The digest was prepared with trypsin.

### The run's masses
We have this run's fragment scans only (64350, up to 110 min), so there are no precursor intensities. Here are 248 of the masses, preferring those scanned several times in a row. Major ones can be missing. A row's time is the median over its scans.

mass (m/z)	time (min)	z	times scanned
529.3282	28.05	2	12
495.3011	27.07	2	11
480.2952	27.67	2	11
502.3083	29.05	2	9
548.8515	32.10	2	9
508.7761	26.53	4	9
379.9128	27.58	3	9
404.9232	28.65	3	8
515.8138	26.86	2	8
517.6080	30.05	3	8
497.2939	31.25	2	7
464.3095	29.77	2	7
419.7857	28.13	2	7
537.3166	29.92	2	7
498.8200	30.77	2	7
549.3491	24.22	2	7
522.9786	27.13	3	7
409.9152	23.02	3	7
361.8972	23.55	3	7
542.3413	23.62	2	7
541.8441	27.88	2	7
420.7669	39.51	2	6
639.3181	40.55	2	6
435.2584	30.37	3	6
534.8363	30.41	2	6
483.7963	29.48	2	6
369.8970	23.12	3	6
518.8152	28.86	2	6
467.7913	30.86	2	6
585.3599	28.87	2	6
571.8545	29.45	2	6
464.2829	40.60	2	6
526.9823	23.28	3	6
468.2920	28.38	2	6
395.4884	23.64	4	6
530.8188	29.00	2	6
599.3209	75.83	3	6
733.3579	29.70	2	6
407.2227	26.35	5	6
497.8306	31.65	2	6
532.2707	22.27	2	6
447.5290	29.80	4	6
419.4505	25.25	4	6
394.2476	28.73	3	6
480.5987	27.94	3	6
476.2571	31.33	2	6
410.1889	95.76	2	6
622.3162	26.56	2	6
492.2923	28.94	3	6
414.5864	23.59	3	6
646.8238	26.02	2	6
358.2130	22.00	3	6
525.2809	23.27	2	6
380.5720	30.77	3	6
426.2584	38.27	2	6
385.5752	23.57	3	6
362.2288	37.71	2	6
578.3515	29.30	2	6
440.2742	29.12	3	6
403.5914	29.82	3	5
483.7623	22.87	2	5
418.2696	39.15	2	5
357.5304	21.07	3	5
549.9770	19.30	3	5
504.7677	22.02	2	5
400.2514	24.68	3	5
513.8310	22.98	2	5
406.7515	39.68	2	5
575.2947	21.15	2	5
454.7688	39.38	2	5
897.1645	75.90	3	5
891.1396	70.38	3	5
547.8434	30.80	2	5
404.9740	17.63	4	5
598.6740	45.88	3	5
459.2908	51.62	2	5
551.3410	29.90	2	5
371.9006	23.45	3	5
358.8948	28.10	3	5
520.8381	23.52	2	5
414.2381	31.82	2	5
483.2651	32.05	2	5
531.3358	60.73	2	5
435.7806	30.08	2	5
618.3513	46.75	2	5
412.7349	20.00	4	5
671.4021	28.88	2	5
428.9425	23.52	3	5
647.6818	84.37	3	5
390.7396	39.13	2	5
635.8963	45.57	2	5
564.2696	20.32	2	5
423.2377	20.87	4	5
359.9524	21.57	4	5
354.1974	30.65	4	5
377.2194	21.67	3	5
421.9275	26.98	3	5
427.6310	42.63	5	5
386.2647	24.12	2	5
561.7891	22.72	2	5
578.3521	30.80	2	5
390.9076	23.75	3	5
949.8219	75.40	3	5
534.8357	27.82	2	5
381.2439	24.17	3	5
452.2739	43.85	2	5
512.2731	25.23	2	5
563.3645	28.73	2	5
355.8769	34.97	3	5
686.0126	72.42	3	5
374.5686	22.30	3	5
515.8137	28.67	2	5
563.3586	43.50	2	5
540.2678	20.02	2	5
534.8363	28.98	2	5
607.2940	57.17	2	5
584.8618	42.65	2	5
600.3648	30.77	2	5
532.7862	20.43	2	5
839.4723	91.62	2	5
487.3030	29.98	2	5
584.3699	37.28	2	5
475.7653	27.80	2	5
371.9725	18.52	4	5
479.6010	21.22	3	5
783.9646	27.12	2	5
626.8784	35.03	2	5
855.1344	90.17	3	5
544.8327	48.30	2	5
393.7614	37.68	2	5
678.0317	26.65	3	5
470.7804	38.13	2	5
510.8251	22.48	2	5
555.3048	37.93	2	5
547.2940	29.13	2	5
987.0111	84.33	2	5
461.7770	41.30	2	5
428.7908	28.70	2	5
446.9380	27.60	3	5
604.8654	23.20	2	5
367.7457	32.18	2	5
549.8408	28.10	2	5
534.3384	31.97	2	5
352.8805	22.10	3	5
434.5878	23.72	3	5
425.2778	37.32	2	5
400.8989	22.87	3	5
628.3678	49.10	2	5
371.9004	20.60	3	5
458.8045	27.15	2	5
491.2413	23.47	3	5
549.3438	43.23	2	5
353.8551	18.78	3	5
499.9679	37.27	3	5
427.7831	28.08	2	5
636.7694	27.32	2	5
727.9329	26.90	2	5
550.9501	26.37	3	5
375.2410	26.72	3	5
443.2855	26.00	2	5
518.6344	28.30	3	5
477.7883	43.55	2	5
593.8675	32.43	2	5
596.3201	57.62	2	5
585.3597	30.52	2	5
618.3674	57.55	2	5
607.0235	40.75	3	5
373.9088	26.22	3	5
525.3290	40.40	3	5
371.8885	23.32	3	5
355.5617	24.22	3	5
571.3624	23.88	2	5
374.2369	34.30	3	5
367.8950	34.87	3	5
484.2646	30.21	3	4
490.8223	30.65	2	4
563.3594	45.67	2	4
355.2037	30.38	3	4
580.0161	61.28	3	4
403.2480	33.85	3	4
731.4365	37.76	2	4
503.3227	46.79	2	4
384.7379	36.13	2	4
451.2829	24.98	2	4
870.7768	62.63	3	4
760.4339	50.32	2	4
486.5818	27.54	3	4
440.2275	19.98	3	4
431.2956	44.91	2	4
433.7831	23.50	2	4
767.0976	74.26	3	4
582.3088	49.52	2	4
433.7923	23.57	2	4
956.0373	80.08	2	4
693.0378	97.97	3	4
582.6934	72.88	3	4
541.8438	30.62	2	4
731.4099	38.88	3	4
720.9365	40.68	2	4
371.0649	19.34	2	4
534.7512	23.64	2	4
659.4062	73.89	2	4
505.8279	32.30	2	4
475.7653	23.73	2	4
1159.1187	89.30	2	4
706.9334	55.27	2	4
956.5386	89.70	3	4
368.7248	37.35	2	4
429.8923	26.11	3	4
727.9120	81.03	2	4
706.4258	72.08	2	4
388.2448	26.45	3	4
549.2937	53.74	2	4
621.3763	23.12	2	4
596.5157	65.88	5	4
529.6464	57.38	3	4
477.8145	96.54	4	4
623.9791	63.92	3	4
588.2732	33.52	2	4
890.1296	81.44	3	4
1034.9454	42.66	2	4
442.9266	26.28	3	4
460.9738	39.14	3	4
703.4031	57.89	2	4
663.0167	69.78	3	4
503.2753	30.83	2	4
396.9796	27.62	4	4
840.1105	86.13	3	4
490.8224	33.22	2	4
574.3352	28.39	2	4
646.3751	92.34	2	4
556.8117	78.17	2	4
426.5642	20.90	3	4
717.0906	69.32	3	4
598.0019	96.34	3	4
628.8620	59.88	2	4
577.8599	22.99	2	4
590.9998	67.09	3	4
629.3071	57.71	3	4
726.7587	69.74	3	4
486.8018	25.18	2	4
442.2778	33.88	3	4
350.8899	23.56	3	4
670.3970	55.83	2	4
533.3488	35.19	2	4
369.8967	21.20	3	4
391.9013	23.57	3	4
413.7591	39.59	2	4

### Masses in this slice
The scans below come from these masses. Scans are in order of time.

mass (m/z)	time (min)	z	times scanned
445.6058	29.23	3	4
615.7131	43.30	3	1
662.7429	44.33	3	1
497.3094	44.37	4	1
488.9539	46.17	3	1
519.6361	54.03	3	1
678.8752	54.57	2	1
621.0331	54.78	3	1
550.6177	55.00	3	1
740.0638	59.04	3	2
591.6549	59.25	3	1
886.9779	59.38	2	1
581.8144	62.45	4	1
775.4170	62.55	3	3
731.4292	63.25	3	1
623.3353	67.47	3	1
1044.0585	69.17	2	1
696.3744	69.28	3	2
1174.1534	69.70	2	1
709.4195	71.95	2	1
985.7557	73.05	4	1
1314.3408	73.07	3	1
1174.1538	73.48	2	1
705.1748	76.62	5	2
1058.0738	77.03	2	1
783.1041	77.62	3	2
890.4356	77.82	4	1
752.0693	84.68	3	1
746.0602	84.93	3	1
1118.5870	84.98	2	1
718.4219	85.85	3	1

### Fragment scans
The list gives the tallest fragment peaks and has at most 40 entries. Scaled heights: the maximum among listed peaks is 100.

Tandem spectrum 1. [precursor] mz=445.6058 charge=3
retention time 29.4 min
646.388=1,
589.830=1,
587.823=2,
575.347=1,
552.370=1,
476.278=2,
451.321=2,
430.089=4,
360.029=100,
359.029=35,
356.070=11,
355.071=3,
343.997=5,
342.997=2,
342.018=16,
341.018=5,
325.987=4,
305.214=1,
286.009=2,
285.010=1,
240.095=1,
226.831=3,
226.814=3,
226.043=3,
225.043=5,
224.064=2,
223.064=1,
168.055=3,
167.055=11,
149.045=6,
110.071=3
Annotated peaks: y1 +K(+304.21) (451.321), y2 +T (552.370), b2 +(+304.21)-GN (476.278), b3 +V (575.347), b4 +A (646.388), immonium H (110.071), whole tag (305.214)
Plausible peptides: {"(+304.21)-GNVAHTK(+304.21)": "90%"}

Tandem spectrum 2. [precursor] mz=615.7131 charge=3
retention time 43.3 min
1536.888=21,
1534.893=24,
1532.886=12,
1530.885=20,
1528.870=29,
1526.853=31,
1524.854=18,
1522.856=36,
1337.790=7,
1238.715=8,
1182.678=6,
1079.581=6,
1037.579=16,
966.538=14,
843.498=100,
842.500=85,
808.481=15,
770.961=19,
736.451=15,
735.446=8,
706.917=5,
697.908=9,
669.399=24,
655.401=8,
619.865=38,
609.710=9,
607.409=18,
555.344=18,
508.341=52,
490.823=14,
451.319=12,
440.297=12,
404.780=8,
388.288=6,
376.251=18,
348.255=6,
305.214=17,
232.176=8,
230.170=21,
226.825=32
Annotated peaks: y1 +K(+304.21) (451.319), y2 +G (508.341), y3 +V (607.409), y4 +E (736.451), y6 +TE (966.538), y7 +A (1037.579), y8++ +K(+304.21) (735.446), b1 +(+304.21)-A (376.251), b2++ +K(+304.21) (404.780), b3++ +A (440.297), b4++ +T (490.823), b5++ +E (555.344), b6 +E (1238.715), b6++ (619.865), b7 +V (1337.790), b7++ (669.399), b8++ +G (697.908), a1 (348.255), precursor-H2O+++ (609.710), whole tag (305.214)
Plausible peptides: {"(+304.21)-AK(+304.21)ATEEVGK(+304.21)": "99%"}

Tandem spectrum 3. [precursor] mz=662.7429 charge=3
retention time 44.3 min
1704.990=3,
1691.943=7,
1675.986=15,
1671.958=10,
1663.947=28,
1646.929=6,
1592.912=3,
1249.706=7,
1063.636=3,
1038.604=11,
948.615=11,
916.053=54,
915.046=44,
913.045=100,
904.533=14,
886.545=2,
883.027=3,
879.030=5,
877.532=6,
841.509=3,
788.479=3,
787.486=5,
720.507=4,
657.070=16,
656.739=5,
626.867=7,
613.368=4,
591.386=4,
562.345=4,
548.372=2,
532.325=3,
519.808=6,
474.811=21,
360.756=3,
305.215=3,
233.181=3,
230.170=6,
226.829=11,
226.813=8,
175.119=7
Annotated peaks: y1 +R (175.119), y3 +K(+304.21)L (720.507), y3++ (360.756), y5 +VE (948.615), y5++ (474.811), y6 +D (1063.636), y6++ (532.325), y8 +GE (1249.706), b4 (1038.604), b4++ (519.808), precursor-H2O+++ (656.739), precursor-NH3+++ (657.070), whole tag (305.215)
Plausible peptides: {"(+304.21)-K(+304.21)GEDVEK(+304.21)LR": "99%"}

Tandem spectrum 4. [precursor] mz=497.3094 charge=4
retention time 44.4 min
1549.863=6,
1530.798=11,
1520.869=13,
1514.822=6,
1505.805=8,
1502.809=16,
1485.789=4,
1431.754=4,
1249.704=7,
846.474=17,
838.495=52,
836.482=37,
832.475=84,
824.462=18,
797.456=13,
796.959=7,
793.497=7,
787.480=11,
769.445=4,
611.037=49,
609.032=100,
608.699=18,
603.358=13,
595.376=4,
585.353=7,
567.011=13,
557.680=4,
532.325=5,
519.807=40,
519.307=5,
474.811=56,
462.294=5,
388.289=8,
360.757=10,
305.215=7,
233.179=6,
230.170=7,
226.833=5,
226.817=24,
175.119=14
The same neutral mass as scan 3, at another charge and at about the same time. Recurring here: that scan's b4++, y1, y3++, y5++, y6++ and y8.
Annotated peaks: y1 +R (175.119), y3++ +K(+304.21)L (360.757), y5++ +VE (474.811), y6++ +D (532.325), y8 +GE (1249.704), b3++ +(+304.21)-K(+304.21)GE (462.294), b4++ +D (519.807), b7+++ +VEK(+304.21) (567.011), whole tag (305.215)
Plausible peptides: {"(+304.21)-K(+304.21)GEDVEK(+304.21)LR": "99%"}

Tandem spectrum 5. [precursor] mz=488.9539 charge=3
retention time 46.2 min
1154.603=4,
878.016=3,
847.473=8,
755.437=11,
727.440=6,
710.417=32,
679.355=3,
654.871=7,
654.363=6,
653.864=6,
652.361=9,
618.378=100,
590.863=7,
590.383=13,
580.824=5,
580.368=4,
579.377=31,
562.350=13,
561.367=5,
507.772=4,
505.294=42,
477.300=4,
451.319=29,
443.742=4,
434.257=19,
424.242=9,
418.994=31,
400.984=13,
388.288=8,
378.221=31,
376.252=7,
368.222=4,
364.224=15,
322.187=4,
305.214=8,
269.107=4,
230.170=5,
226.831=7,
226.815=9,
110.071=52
Annotated peaks: y1 +K(+304.21) (451.319), y2 +Q (579.377), y3 +M (710.417), y4 +H (847.473), y4++ (424.242), b1 +(+304.21)-E (434.257), b2 +A (505.294), b3 +L (618.378), b4 +H (755.437), b4++ (378.221), b5++ +M (443.742), b6++ +Q (507.772), y2-H2O (561.367), y2-NH3 (562.350), a2 (477.300), a3 (590.383), a4 (727.440), int(HM) (269.107), int(ALH) (322.187), immonium H (110.071), whole tag (305.214)
Plausible peptides: {"(+304.21)-EALHMQK(+304.21)": "99%"}

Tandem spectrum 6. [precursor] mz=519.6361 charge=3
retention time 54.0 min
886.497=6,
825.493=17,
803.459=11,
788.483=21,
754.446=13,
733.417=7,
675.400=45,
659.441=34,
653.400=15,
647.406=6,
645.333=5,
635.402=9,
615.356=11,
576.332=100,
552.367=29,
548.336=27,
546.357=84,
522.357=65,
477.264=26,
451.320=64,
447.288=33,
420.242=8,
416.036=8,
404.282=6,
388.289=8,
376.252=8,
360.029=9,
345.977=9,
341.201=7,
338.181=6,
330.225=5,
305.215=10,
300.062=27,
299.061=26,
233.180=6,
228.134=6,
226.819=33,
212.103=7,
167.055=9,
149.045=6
Annotated peaks: y1 +K(+304.21) (451.320), y2 +A (522.357), y3 +M (653.400), y4 +T (754.446), b1 +(+304.21)-D (420.242), b2 +G (477.264), b3 +V (576.332), b4 +V (675.400), b5 +Q (803.459), b6-H2O (886.497), a3 (548.336), a4 (647.406), int(VQ) (228.134), whole tag (305.215)
Plausible peptides: {"(+304.21)-DGVVQTMAK(+304.21)": "99%"}

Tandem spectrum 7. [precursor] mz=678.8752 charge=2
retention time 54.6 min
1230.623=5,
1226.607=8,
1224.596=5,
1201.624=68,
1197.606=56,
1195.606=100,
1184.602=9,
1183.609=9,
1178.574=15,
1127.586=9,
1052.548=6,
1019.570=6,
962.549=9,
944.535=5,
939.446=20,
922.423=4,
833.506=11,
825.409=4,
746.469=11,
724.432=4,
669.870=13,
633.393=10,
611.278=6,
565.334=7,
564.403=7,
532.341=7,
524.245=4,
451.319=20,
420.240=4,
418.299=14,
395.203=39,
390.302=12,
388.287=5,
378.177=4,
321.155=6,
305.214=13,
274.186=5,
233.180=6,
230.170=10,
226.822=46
Annotated peaks: y3 +GYR (395.203), y4 +E (524.245), y5 +S (611.278), y7 +TL (825.409), y8 +N (939.446), b1 +(+304.21)-I (418.299), b2 +N (532.341), b3 +T (633.393), b4 +L (746.469), b5 +S (833.506), b6 +E (962.549), b7 +G (1019.570), y2-NH3 (321.155), y3-NH3 (378.177), y8-NH3 (922.423), b6-H2O (944.535), a1 (390.302), precursor-H2O++ (669.870), whole tag (305.214)
Plausible peptides: {"(+304.21)-INTLSEGYR": "99%"}

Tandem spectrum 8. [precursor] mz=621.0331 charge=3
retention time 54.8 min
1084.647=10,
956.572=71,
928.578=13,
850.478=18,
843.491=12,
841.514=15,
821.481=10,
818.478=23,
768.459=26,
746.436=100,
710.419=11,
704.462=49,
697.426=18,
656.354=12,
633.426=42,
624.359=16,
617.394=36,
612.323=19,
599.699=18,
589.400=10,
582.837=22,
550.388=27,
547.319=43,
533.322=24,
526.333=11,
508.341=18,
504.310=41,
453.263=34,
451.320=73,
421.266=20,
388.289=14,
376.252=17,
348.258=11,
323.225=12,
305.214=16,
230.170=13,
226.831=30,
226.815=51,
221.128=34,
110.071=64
Annotated peaks: y1 +K(+304.21) (451.320), y2 +V (550.388), y3 +M(+15.99) (697.426), y4 +A (768.459), y5++ +H (453.263), b1 +(+304.21)-A (376.252), b2 +Q (504.310), b3 +I (617.394), b4 +E (746.436), b5 +P (843.491), b6 +L (956.572), b7++ +H (547.319), b8++ +A (582.837), b9++ +M(+15.99) (656.354), y3-CH4SO (633.426), y4-CH4SO (704.462), y5-CH4SO++ (421.266), a1 (348.258), a3 (589.400), a6 (928.578), precursor-CH4SO+++ (599.699), immonium H (110.071), whole tag (305.214)
Plausible peptides: {"(+304.21)-AQIEPLHAM(+15.99)VK(+304.21)": "99%"}

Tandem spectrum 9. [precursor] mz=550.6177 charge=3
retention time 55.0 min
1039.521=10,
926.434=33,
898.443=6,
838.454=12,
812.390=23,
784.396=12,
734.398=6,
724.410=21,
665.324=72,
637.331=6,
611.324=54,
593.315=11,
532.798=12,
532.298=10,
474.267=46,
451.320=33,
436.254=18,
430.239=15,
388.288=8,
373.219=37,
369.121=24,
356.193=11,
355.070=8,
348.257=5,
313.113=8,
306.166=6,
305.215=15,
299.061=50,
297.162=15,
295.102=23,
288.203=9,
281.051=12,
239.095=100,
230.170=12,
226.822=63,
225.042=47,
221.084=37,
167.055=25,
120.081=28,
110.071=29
Annotated peaks: y3 +PTR (373.219), y4 +T (474.267), y5 +H (611.324), y5++ (306.166), y6 +L (724.410), y7 +N (838.454), b1 +(+304.21)-M (436.254), b3 +NN(+0.98) (665.324), b4 +F (812.390), b5 +N (926.434), b6 +L (1039.521), y3-NH3 (356.193), y5-H2O (593.315), y5-H2O++ (297.162), a3 (637.331), a4 (784.396), a5 (898.443), immonium H (110.071), immonium F (120.081), whole tag (305.215)
Plausible peptides: {"(+304.21)-MNN(+0.98)FNLHTPTR": "65%", "(+304.21)-MN(+0.98)NFNLHTPTR": "30%"}
The peaks do not settle the modification site.

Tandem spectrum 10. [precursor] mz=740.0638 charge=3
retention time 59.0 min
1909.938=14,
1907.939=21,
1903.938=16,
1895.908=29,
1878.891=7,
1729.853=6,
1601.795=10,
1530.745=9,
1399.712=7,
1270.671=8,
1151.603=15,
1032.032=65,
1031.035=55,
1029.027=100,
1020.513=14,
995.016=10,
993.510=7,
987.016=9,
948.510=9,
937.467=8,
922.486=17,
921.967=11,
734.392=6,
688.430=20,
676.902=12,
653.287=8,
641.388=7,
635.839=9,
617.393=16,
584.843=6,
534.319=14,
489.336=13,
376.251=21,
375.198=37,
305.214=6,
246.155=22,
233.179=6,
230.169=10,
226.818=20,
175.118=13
Annotated peaks: y1 +R (175.118), y2 +A (246.155), y3 +E (375.198), y5 +YD (653.287), y8 +ANK(+304.21) (1270.671), y8++ (635.839), y9 +E (1399.712), y10 +M (1530.745), y11 +A (1601.795), y12 +Q (1729.853), y13++ +L (921.967), b1 +(+304.21)-A (376.251), b2 +L (489.336), b3 +Q (617.393), b4 +A (688.430), b6 +ME (948.510), b12++ (987.016), precursor-NH3+++ (734.392), whole tag (305.214)
Plausible peptides: {"(+304.21)-ALQAMEANK(+304.21)YDEAR": "99%"}

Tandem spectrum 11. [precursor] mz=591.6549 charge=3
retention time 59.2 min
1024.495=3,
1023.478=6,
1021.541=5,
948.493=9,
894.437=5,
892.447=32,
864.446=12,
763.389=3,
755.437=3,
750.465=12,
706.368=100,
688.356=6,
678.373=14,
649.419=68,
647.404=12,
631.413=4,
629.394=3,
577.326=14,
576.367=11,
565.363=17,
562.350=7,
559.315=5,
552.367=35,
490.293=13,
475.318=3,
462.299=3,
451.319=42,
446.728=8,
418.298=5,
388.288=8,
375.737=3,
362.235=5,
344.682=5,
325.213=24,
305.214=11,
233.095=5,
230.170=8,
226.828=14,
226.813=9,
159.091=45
Annotated peaks: y1 +K(+304.21) (451.319), y2 +T (552.367), y3 +P (649.419), y3++ (325.213), y4 +T (750.465), y4++ (375.737), b1 +(+304.21)-G (362.235), b2 +Q (490.293), b3 +S (577.326), b4 +E (706.368), b5 +W (892.447), b6 +M (1023.478), y3-H2O (631.413), b3-H2O (559.315), b4-H2O (688.356), a2 (462.299), a4 (678.373), int(MT) (233.095), immonium W (159.091), whole tag (305.214)
Plausible peptides: {"(+304.21)-GQSEWMTPTK(+304.21)": "99%"}

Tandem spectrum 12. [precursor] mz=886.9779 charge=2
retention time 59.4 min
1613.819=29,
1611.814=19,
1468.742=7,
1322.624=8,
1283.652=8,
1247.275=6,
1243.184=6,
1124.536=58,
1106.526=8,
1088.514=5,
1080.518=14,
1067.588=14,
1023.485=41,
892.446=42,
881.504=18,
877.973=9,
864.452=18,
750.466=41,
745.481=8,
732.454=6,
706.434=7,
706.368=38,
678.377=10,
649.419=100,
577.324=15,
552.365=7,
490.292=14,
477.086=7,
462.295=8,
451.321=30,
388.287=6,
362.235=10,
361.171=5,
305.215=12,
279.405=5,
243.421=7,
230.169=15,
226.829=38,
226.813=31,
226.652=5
Same neutral mass as scan 11, at another charge and at about the same time. Recurring here: scan 11's b3, b4, b5, b6, y1, y2, y3 and y4.
Annotated peaks: y1 +K(+304.21) (451.321), y2 +T (552.365), y3 +P (649.419), y4 +T (750.466), y5 +M (881.504), y6 +W (1067.588), y8 +SE (1283.652), b1 +(+304.21)-G (362.235), b2 +Q (490.292), b3 +S (577.324), b4 +E (706.368), b5 +W (892.446), b6 +M (1023.485), b7 +T (1124.536), b9 +PT (1322.624), y4-H2O (732.454), b7-H2O (1106.526), a2 (462.295), a4 (678.377), a5 (864.452), precursor-H2O++ (877.973), whole tag (305.215)
Plausible peptides: {"(+304.21)-GQSEWMTPTK(+304.21)": "99%"}

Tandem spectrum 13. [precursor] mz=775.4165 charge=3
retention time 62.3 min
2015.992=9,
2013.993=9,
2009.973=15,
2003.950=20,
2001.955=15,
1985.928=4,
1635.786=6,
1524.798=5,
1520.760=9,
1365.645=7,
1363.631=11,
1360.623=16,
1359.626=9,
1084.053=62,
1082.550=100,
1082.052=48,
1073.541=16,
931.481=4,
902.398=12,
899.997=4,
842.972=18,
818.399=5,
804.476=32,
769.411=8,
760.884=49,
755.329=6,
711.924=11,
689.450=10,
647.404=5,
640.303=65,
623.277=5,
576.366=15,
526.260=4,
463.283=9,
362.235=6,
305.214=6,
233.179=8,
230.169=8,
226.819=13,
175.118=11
Annotated peaks: y1 +R (175.118), y4 +SYT (526.260), y5 +N (640.303), y6 +D (755.329), y7 +F (902.398), y10 +GK(+304.21)E (1520.760), y10++ (760.884), y11 +D (1635.786), y11++ (818.399), y13++ +LI (931.481), b1 +(+304.21)-G (362.235), b2 +T (463.283), b3 +L (576.366), b4 +I (689.450), b5 +D (804.476), b7++ +GK(+304.21) (647.404), b8++ +E (711.924), b10++ +FD (842.972), b11++ +N (899.997), y5-NH3 (623.277), precursor-H2O+++ (769.411), whole tag (305.214)
Plausible peptides: {"(+304.21)-GTLIDGK(+304.21)EFDNSYTR": "99%"}

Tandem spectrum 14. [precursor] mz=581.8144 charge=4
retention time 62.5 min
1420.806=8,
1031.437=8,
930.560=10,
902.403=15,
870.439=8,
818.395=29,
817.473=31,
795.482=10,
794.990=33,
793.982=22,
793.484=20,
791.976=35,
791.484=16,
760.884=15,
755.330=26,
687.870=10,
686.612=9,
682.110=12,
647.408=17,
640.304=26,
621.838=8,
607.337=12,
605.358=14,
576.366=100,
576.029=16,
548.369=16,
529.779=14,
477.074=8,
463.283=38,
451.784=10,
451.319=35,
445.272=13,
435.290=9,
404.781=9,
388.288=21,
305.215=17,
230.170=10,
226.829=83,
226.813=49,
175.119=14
The same neutral mass as scan 13, in a different charge state and at about the same time. Shared peaks include scan 13's b3, b7++, y1, y5, y6, y7, y10++ and y11++.
Annotated peaks: y1 +R (175.119), y5 (640.304), y6 +D (755.330), y7 +F (902.403), y8 +E (1031.437), y10++ +GK(+304.21) (760.884), y11++ +D (818.395), b2 +(+304.21)-GT (463.283), b3 +L (576.366), b7++ (647.408), b2-H2O (445.272), a2 (435.290), a3 (548.369), int(DGK(+304.21)) (605.358), whole tag (305.215)
Plausible peptides: {"(+304.21)-GTLIDGK(+304.21)EFDNSYTR": "99%"}

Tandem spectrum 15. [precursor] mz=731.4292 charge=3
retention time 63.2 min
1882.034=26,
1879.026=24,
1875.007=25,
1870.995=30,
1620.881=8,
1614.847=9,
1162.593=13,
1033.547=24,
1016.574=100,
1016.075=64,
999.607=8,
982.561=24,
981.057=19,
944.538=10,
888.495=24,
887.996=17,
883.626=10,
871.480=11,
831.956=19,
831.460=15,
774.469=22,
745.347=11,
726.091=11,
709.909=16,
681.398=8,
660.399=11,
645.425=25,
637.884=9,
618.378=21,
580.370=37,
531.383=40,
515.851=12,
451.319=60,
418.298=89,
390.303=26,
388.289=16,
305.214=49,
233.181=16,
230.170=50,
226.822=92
Annotated peaks: y1 +K(+304.21) (451.319), y2 +K(+304.21) (883.626), y3++ +F (515.851), y4++ +E (580.370), y5++ +D (637.884), y6++ +S (681.398), y7++ +G (709.909), y9++ +NE (831.460), y10++ +I (887.996), b1 +(+304.21)-L (418.298), b2 +I (531.383), b3 +N (645.425), b4 +E (774.469), b7 +GSD (1033.547), b8 +E (1162.593), b10++ +FK(+304.21) (871.480), a1 (390.303), whole tag (305.214), y9++ 13C (831.956), y10++ 13C (888.495)
Plausible peptides: {"(+304.21)-LINEGSDEFK(+304.21)K(+304.21)": "99%"}

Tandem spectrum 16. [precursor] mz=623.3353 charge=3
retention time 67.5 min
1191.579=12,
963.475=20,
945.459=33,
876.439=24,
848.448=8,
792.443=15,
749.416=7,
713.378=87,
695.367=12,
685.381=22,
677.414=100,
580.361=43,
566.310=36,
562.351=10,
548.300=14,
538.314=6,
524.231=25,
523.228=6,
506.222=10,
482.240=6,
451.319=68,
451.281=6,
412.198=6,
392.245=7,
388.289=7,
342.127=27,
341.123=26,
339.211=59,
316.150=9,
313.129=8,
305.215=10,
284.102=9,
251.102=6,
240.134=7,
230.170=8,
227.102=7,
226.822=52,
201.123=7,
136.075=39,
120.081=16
Annotated peaks: y1 +K(+304.21) (451.319), y2 +E (580.361), y3 +P (677.414), y3++ (339.211), y4 +D (792.443), y9++ (695.367), b1 +(+304.21)-S (392.245), b3 +SS (566.310), b4 +F (713.378), b5 +Y (876.439), b6 +S (963.475), b8 +LD (1191.579), y2-H2O (562.351), b3-H2O (548.300), b6-H2O (945.459), a2 (451.281), a3 (538.314), a4 (685.381), a5 (848.448), int(SL) (201.123), int(PE) (227.102), int(YS) (251.102), int(SLD) (316.150), int(DPE) (342.127), immonium F (120.081), immonium Y (136.075), whole tag (305.215)
Plausible peptides: {"(+304.21)-SSSFYSLDPEK(+304.21)": "99%"}

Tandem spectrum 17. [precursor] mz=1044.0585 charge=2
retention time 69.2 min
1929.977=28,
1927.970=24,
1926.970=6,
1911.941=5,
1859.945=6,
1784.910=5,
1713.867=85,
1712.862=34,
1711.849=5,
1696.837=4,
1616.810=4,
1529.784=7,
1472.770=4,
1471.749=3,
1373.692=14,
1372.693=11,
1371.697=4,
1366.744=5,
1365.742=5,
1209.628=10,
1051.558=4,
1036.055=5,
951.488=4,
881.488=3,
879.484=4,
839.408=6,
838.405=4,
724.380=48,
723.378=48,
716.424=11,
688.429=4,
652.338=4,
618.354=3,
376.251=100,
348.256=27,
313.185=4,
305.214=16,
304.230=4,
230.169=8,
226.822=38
Annotated peaks: y5 (652.338), y6 +A (723.378), y7 +D (838.405), y8 +I (951.488), y12 (1371.697), y16 (1711.849), b1 +(+304.21)-A (376.251), b5 (716.424), b6 +Y (879.484), a1 (348.256), a5 (688.429), whole tag (305.214)
Plausible peptides: {"(+304.21)-APSGVYGTVIDAQVYSR": "90%"}

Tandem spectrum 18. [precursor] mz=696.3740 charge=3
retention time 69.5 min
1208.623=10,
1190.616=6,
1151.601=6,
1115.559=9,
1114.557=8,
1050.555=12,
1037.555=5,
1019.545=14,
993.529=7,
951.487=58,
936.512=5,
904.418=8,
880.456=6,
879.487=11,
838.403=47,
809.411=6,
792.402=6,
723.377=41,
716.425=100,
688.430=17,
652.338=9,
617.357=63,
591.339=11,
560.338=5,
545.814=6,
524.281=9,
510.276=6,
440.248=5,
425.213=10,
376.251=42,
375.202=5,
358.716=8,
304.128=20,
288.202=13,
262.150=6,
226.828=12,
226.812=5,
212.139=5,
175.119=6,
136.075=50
The same neutral mass as scan 17, at another charge and at about the same time. Shared peaks include that scan's b1, b5, b6, y5, y6, y7 and y8.
Annotated peaks: y1 +R (175.119), y2 +S (262.150), y3 +Y (425.213), y4 +V (524.281), y5 +Q (652.338), y6 +A (723.377), y7 +D (838.403), y8 +I (951.487), y9 +V (1050.555), y10 +T (1151.601), y11 +G (1208.623), b1 +(+304.21)-A (376.251), b3 +PS (560.338), b4 +G (617.357), b5 +V (716.425), b6 +Y (879.487), b7 +G (936.512), b8 +T (1037.555), y11-H2O (1190.616), b8-H2O (1019.545), a5 (688.430), immonium Y (136.075)
Plausible peptides: {"(+304.21)-APSGVYGTVIDAQVYSR": "99%"}

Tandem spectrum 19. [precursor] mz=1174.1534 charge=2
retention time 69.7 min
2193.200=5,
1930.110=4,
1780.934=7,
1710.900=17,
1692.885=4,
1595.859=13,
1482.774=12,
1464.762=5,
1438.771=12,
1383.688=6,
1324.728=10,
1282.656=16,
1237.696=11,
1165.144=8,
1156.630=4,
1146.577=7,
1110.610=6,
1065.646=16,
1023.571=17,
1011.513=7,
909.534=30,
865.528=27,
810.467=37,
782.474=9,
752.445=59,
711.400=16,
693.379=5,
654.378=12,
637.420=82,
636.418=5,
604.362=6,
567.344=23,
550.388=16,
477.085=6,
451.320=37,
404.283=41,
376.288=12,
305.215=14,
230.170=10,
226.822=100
Annotated peaks: y1 +K(+304.21) (451.320), y2 +V (550.388), y3 +S (637.420), y4 +N(+0.98) (752.445), y5 +L (865.528), y7 +TV (1065.646), y9 +GD (1237.696), y10 +S (1324.728), y11 +N (1438.771), b1 +(+304.21)-V (404.283), b2 +Y (567.344), b3 +S (654.378), b4 +G (711.400), b5 +V (810.467), b6 +V (909.534), b7 +N (1023.571), b8 +S (1110.610), b10 +GD (1282.656), b12 +TV (1482.774), b13 +L (1595.859), b14 +N(+0.98) (1710.900), b12-H2O (1464.762), b14-H2O (1692.885), a1 (376.288), a5 (782.474), precursor-H2O++ (1165.144), whole tag (305.215)
Plausible peptides: {"(+304.21)-VYSGVVNSGDTVLN(+0.98)SVK(+304.21)": "99%"}

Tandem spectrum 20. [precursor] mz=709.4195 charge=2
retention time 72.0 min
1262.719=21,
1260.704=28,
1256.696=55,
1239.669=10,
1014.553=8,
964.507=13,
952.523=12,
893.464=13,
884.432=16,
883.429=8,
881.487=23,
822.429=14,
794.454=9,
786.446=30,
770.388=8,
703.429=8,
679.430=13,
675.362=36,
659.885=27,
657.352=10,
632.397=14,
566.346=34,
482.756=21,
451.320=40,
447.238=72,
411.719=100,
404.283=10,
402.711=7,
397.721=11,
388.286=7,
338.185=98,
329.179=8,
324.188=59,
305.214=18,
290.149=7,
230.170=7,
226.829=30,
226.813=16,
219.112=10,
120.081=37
Annotated peaks: y7 (786.446), y9 +ID (1014.553), b1 +(+304.21)-V (404.283), b3 +ID (632.397), b4 +A (703.429), whole tag (305.214)
Plausible peptides: {"(+304.21)-VIDALRAEQV": "90%"}

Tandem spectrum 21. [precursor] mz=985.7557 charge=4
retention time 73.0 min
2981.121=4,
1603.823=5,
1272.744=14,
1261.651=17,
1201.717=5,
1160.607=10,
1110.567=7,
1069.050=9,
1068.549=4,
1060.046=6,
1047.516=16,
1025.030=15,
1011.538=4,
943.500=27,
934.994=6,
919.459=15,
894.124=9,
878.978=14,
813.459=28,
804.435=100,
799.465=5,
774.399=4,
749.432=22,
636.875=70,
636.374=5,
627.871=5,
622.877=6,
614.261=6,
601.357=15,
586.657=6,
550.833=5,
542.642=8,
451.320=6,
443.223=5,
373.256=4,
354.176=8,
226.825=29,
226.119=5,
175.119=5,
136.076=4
Annotated peaks: y1 +R (175.119), y3 +VV (373.256), y7 (804.435), y8 +D (919.459), y9 +Q (1047.516), y10 +L (1160.607), y11 +T (1261.651), b4++ (550.833), b5 +T (1201.717), b5++ (601.357), b6 +A (1272.744), b6++ (636.875), b8++ +PQ (749.432), b9++ +Q (813.459), b10++ +M (878.978), b11++ +E (943.500), b12++ +Y (1025.030), b13++ +S (1068.549), b6-H2O++ (627.871), b11-NH3++ (934.994), b14-NH3++ (1110.567), int(PQ) (226.119), int(PQQ) (354.176), int(PQQME) (614.261), immonium Y (136.076), b13++ 13C (1069.050)
Plausible peptides: {"(+304.21)-SK(+304.21)EFTAPQQMEYSTTGGNLTLQDPGNYVVR": "99%"}

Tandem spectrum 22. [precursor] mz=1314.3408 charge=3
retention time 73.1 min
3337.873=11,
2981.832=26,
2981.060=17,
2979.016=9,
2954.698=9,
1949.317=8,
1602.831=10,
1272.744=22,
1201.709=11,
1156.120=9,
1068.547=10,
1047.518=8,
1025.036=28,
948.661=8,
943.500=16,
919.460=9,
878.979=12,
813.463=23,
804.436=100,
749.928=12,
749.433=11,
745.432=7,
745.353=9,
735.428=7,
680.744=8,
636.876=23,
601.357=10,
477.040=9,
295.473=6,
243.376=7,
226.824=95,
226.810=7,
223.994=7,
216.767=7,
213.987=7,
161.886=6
Annotated peaks: y7 (804.436), y8 +D (919.460), y9 +Q (1047.518), y15 (1602.831), b5 (1201.709), b5++ (601.357), b6 +A (1272.744), b6++ (636.876), b8++ +PQ (749.433), b9++ +Q (813.463), b10++ +M (878.979), b11++ +E (943.500), b12++ +Y (1025.036), b13++ +S (1068.547), b8++ 13C (749.928)
Plausible peptides: {"(+304.21)-SK(+304.21)EFTAPQQMEYSTTGGNLTLQDPGNYVVR with an M+1 precursor": "90%"}

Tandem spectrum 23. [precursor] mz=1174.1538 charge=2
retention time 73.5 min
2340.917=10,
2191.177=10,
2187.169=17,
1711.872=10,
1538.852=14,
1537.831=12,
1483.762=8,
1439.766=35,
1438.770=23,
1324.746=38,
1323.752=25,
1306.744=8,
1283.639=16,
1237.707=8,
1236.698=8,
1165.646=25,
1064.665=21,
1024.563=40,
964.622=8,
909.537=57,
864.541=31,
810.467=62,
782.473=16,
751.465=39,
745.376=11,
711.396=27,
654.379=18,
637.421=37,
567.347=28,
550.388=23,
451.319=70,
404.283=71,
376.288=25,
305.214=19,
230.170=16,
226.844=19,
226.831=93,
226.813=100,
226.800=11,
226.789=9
The same precursor as scan 19, but 4 min later. A modification may sit on another residue here, which would move the fragments between the two sites. Shared peaks include that scan's b3, b4, b5, b6, y1, y2, y3 and y11.
Annotated peaks: y1 +K(+304.21) (451.319), y2 +V (550.388), y3 +S (637.421), y4 +N (751.465), y5 +L (864.541), y7 +TV (1064.665), y9 +GD (1236.698), y10 +S (1323.752), y11 +N(+0.98) (1438.770), y12 +V (1537.831), b1 +(+304.21)-V (404.283), b2 +Y (567.347), b3 +S (654.379), b4 +G (711.396), b5 +V (810.467), b6 +V (909.537), b7 +N(+0.98) (1024.563), b10 +SGD (1283.639), b12 +TV (1483.762), a1 (376.288), a5 (782.473), precursor-NH3++ (1165.646), whole tag (305.214), y9 13C (1237.707), y10 13C (1324.746), y11 13C (1439.766)
Plausible peptides: {"(+304.21)-VYSGVVN(+0.98)SGDTVLNSVK(+304.21)": "99%"}

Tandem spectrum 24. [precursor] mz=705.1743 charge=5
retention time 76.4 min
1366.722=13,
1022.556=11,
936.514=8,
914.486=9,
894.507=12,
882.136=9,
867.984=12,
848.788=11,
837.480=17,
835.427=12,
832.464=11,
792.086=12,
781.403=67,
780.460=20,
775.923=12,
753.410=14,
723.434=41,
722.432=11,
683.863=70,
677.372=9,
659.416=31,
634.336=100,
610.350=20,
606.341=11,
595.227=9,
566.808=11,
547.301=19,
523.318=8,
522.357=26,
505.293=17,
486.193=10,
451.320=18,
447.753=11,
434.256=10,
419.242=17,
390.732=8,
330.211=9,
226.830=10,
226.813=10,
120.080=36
Annotated peaks: y1 +K(+304.21) (451.320), y2 +A (522.357), y3 +H (659.416), y3++ (330.211), y7++ (566.808), y9 +PH (1366.722), y9++ (683.863), y11++ +AI (775.923), y12++ +I (832.464), y13++ +A (867.984), y14++ +H (936.514), y21+++ (882.136), y22+++ +P (914.486), b1 +(+304.21)-E (434.256), b2 +A (505.293), b3 +E (634.336), b4 +F (781.403), a3 (606.341), a4 (753.410), int(AIPH) (419.242), int(PHC(+57.02)EA) (595.227), immonium F (120.080)
Plausible peptides: {"(+304.21)-EAEFPTGIMLEQHAIAIPHC(+57.02)EAIHAK(+304.21)": "99%"}

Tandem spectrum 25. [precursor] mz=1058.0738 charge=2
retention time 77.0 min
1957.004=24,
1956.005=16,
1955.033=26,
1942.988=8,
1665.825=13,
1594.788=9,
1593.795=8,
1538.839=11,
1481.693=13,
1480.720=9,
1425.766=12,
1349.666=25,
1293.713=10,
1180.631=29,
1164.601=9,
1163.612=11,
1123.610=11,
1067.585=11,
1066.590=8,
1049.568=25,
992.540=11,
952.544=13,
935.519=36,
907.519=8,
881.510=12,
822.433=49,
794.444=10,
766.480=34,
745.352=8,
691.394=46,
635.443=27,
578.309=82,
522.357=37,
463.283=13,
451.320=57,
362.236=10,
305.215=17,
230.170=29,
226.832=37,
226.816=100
Annotated peaks: y1 +K(+304.21) (451.320), y2 +A (522.357), y3 +L (635.443), y4 +M (766.480), y5 +D (881.510), y6 +A (952.544), y7 +N (1066.590), y8 +G (1123.610), y9 +G (1180.631), y10 +L (1293.713), b1 +(+304.21)-G (362.236), b2 +T (463.283), b3 +D (578.309), b4 +I (691.394), b5 +M (822.433), b6 +L (935.519), b7 +G (992.540), b8 +G (1049.568), b9 +N (1163.612), b11 +AD (1349.666), b12 +M (1480.720), b13 +L (1593.795), a5 (794.444), a6 (907.519), whole tag (305.215), b13 13C (1594.788)
Plausible peptides: {"(+304.21)-GTDIMLGGNADMLAK(+304.21)": "99%"}

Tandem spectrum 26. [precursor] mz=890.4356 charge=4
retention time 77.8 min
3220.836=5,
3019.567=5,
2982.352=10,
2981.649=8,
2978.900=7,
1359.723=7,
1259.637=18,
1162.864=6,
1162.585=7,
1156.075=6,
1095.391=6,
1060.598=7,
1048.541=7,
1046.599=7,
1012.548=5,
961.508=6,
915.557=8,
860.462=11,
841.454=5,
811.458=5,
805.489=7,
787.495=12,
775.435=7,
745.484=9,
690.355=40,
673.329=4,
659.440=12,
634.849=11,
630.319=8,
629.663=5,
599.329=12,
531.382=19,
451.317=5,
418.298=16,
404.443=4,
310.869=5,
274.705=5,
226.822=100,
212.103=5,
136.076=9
Annotated peaks: y6 (690.355), y8 +GL (860.462), y9 +T (961.508), y10 +S (1048.541), y11 +N (1162.585), y12 +P (1259.637), y12++ (630.319), b1 +(+304.21)-L (418.298), b2 +L (531.382), b3 +Q (659.440), b4 +Q (787.495), b5 +Q (915.557), b6 +M (1046.599), b9 +QGQ (1359.723), y6-NH3 (673.329), int(PN) (212.103), immonium Y (136.076)
Plausible peptides: {"(+304.21)-LLQQQMQGQQQEDYGGYPNSTGLPEAAFR": "90%"}

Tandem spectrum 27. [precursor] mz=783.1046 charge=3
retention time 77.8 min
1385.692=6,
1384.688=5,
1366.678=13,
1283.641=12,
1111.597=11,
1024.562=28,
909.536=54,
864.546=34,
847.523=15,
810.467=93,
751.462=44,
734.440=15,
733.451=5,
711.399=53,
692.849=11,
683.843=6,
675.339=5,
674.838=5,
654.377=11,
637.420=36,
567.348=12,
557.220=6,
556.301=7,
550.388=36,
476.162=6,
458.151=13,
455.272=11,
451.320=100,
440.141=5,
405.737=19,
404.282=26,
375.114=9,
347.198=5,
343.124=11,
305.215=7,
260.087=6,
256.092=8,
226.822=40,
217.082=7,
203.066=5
Same neutral mass as scan 19, at another charge, but 8 min later. A modification may sit on another residue here, which would move the fragments between the two sites. Recurring here: that scan's b2, b3, b4, b5, b6, y1, y2 and y3.
Annotated peaks: y1 +K(+304.21) (451.320), y2 +V (550.388), y3 +S (637.420), y4 +N (751.462), y5 +L (864.546), b1 +(+304.21)-V (404.282), b2 +Y (567.348), b3 +S (654.377), b4 +G (711.399), b5 +V (810.467), b6 +V (909.536), b7 +N(+0.98) (1024.562), b8 +S (1111.597), b10 +GD (1283.641), b11 +T (1384.688), y4-H2O (733.451), y4-NH3 (734.440), y5-NH3 (847.523), b11-H2O (1366.678), int(N(+0.98)S) (203.066), int(DT) (217.082), int(N(+0.98)SG) (260.087), int(N(+0.98)SGD) (375.114), whole tag (305.215), b11 13C (1385.692)
Plausible peptides: {"(+304.21)-VYSGVVN(+0.98)SGDTVLNSVK(+304.21)": "99%"}

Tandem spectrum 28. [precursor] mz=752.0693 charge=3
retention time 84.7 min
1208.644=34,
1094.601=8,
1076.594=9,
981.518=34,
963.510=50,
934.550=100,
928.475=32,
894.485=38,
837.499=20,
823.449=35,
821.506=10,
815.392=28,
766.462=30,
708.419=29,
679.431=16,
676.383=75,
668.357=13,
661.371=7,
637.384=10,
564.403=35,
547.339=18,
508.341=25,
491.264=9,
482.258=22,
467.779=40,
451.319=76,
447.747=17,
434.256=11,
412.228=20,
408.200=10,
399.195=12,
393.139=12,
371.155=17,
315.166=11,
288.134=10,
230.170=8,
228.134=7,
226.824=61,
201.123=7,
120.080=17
Annotated peaks: y1 +K(+304.21) (451.319), y2 +G (508.341), y3 +E (637.384), y4 +A (708.419), y5 +I (821.506), b3 +(+304.21)-FSE (668.357), b4 +M(+15.99) (815.392), b5 +I (928.475), int(YND) (393.139), immonium F (120.080)
Plausible peptides: {"(+304.21)-FSEM(+15.99)IYNDLIAEGK(+304.21)": "99%"}
Probable co-eluting peptide: (+304.21)-EIEFASLNIPASDIK(+304.21) (3+), giving b2 (547.339), y2 (564.403), b3 (676.383), y3 (679.431), y4 (766.462), b4 (823.449), y5 (837.499), b5 (894.485), y6 (934.550), b6 (981.518), b7 (1094.601), b8 (1208.644)

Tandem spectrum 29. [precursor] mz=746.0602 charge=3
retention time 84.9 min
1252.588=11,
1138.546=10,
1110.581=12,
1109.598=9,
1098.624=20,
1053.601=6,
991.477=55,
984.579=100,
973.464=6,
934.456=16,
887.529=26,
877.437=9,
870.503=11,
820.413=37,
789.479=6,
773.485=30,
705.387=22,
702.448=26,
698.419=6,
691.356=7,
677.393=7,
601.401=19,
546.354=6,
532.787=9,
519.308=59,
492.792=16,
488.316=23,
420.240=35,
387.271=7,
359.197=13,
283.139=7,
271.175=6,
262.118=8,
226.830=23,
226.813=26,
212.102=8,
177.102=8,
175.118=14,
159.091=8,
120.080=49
Annotated peaks: y1 +R (175.118), y3 +VL (387.271), y4 +T (488.316), y5 +L (601.401), y6 +T (702.448), y7 +A (773.485), y8 +N (887.529), y9 +P (984.579), y9++ (492.792), y10 +N (1098.624), b1 +(+304.21)-D (420.240), b2 +V (519.308), b3 +W (705.387), b4 +D (820.413), b5 +G (877.437), b6 +G (934.456), b7 +G (991.477), b8 +F (1138.546), b9 +N (1252.588), y2-NH3 (271.175), y8-NH3 (870.503), b7-H2O (973.464), a3 (677.393), int(NP) (212.102), int(FN) (262.118), int(PNA) (283.139), immonium F (120.080), immonium W (159.091)
Plausible peptides: {"(+304.21)-DVWDGGGFNPNATLTVLR": "99%"}

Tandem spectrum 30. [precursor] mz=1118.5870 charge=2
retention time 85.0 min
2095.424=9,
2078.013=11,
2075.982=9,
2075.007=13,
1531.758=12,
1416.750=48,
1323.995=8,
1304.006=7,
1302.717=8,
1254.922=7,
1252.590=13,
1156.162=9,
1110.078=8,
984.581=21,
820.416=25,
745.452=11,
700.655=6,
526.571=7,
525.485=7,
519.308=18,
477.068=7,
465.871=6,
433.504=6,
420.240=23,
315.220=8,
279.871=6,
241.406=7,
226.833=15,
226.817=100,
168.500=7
The same neutral mass as scan 29, at another charge and at about the same time. The peaks in common include scan 29's b1, b2, b4, b9 and y9.
Annotated peaks: y9 (984.581), y12 +GFN (1302.717), y14 +GG (1416.750), b1 +(+304.21)-D (420.240), b2 +V (519.308), b4 +WD (820.416), b9 (1252.590), precursor-NH3++ (1110.078)
Plausible peptides: {"(+304.21)-DVWDGGGFNPNATLTVLR": "90%"}

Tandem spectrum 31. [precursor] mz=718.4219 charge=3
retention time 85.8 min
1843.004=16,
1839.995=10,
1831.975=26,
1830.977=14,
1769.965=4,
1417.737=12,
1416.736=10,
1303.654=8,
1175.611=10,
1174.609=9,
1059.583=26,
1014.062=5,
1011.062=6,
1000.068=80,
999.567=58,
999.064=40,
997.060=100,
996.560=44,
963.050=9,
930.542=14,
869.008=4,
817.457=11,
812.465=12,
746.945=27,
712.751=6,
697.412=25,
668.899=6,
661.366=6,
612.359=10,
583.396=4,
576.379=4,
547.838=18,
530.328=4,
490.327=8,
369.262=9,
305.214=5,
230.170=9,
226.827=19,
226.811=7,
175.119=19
Annotated peaks: y1 +R (175.119), y4 +LLE (530.328), y5 +M (661.366), y7 +GV (817.457), y8 +L (930.542), y9 +E (1059.583), y10 +D (1174.609), y11 +E (1303.654), y12 +L (1416.736), b1++ +(+304.21)-K(+304.21) (369.262), b3++ +LE (490.327), b4++ +D (547.838), b5++ +E (612.359), b6++ +L (668.899), b7++ +G (697.412), b8++ +V (746.945), b9++ +M (812.465), b10++ +L (869.008), precursor-NH3+++ (712.751), whole tag (305.214), y10 13C (1175.611), y12 13C (1417.737)
Plausible peptides: {"(+304.21)-K(+304.21)LEDELGVMLLER": "99%"}

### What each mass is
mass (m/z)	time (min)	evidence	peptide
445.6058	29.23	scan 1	(+304.21)-GNVAHTK(+304.21)
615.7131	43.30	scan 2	(+304.21)-AK(+304.21)ATEEVGK(+304.21)
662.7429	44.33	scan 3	(+304.21)-K(+304.21)GEDVEK(+304.21)LR
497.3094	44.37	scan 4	(+304.21)-K(+304.21)GEDVEK(+304.21)LR
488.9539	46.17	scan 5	(+304.21)-EALHMQK(+304.21)
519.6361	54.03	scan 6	(+304.21)-DGVVQTMAK(+304.21)
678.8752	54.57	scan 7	(+304.21)-INTLSEGYR
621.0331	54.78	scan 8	(+304.21)-AQIEPLHAM(+15.99)VK(+304.21)
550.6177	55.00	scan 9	(+304.21)-MNN(+0.98)FNLHTPTR (site uncertain)
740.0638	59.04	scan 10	(+304.21)-ALQAMEANK(+304.21)YDEAR
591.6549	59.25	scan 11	(+304.21)-GQSEWMTPTK(+304.21)
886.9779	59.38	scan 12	(+304.21)-GQSEWMTPTK(+304.21)
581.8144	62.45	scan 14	(+304.21)-GTLIDGK(+304.21)EFDNSYTR
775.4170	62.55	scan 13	(+304.21)-GTLIDGK(+304.21)EFDNSYTR
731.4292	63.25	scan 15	(+304.21)-LINEGSDEFK(+304.21)K(+304.21)
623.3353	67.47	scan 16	(+304.21)-SSSFYSLDPEK(+304.21)
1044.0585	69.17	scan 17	(+304.21)-APSGVYGTVIDAQVYSR
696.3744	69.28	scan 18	(+304.21)-APSGVYGTVIDAQVYSR
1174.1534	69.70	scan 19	(+304.21)-VYSGVVNSGDTVLN(+0.98)SVK(+304.21)
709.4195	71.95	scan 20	(+304.21)-VIDALRAEQV
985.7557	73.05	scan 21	(+304.21)-SK(+304.21)EFTAPQQMEYSTTGGNLTLQDPGNYVVR
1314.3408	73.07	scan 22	(+304.21)-SK(+304.21)EFTAPQQMEYSTTGGNLTLQDPGNYVVR with an M+1 precursor
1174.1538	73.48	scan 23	(+304.21)-VYSGVVN(+0.98)SGDTVLNSVK(+304.21)
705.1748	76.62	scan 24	(+304.21)-EAEFPTGIMLEQHAIAIPHC(+57.02)EAIHAK(+304.21)
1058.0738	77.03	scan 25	(+304.21)-GTDIMLGGNADMLAK(+304.21)
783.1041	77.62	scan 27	(+304.21)-VYSGVVN(+0.98)SGDTVLNSVK(+304.21)
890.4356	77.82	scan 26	(+304.21)-LLQQQMQGQQQEDYGGYPNSTGLPEAAFR
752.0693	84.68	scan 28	(+304.21)-FSEM(+15.99)IYNDLIAEGK(+304.21)
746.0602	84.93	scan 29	(+304.21)-DVWDGGGFNPNATLTVLR
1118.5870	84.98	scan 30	(+304.21)-DVWDGGGFNPNATLTVLR
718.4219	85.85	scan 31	(+304.21)-K(+304.21)LEDELGVMLLER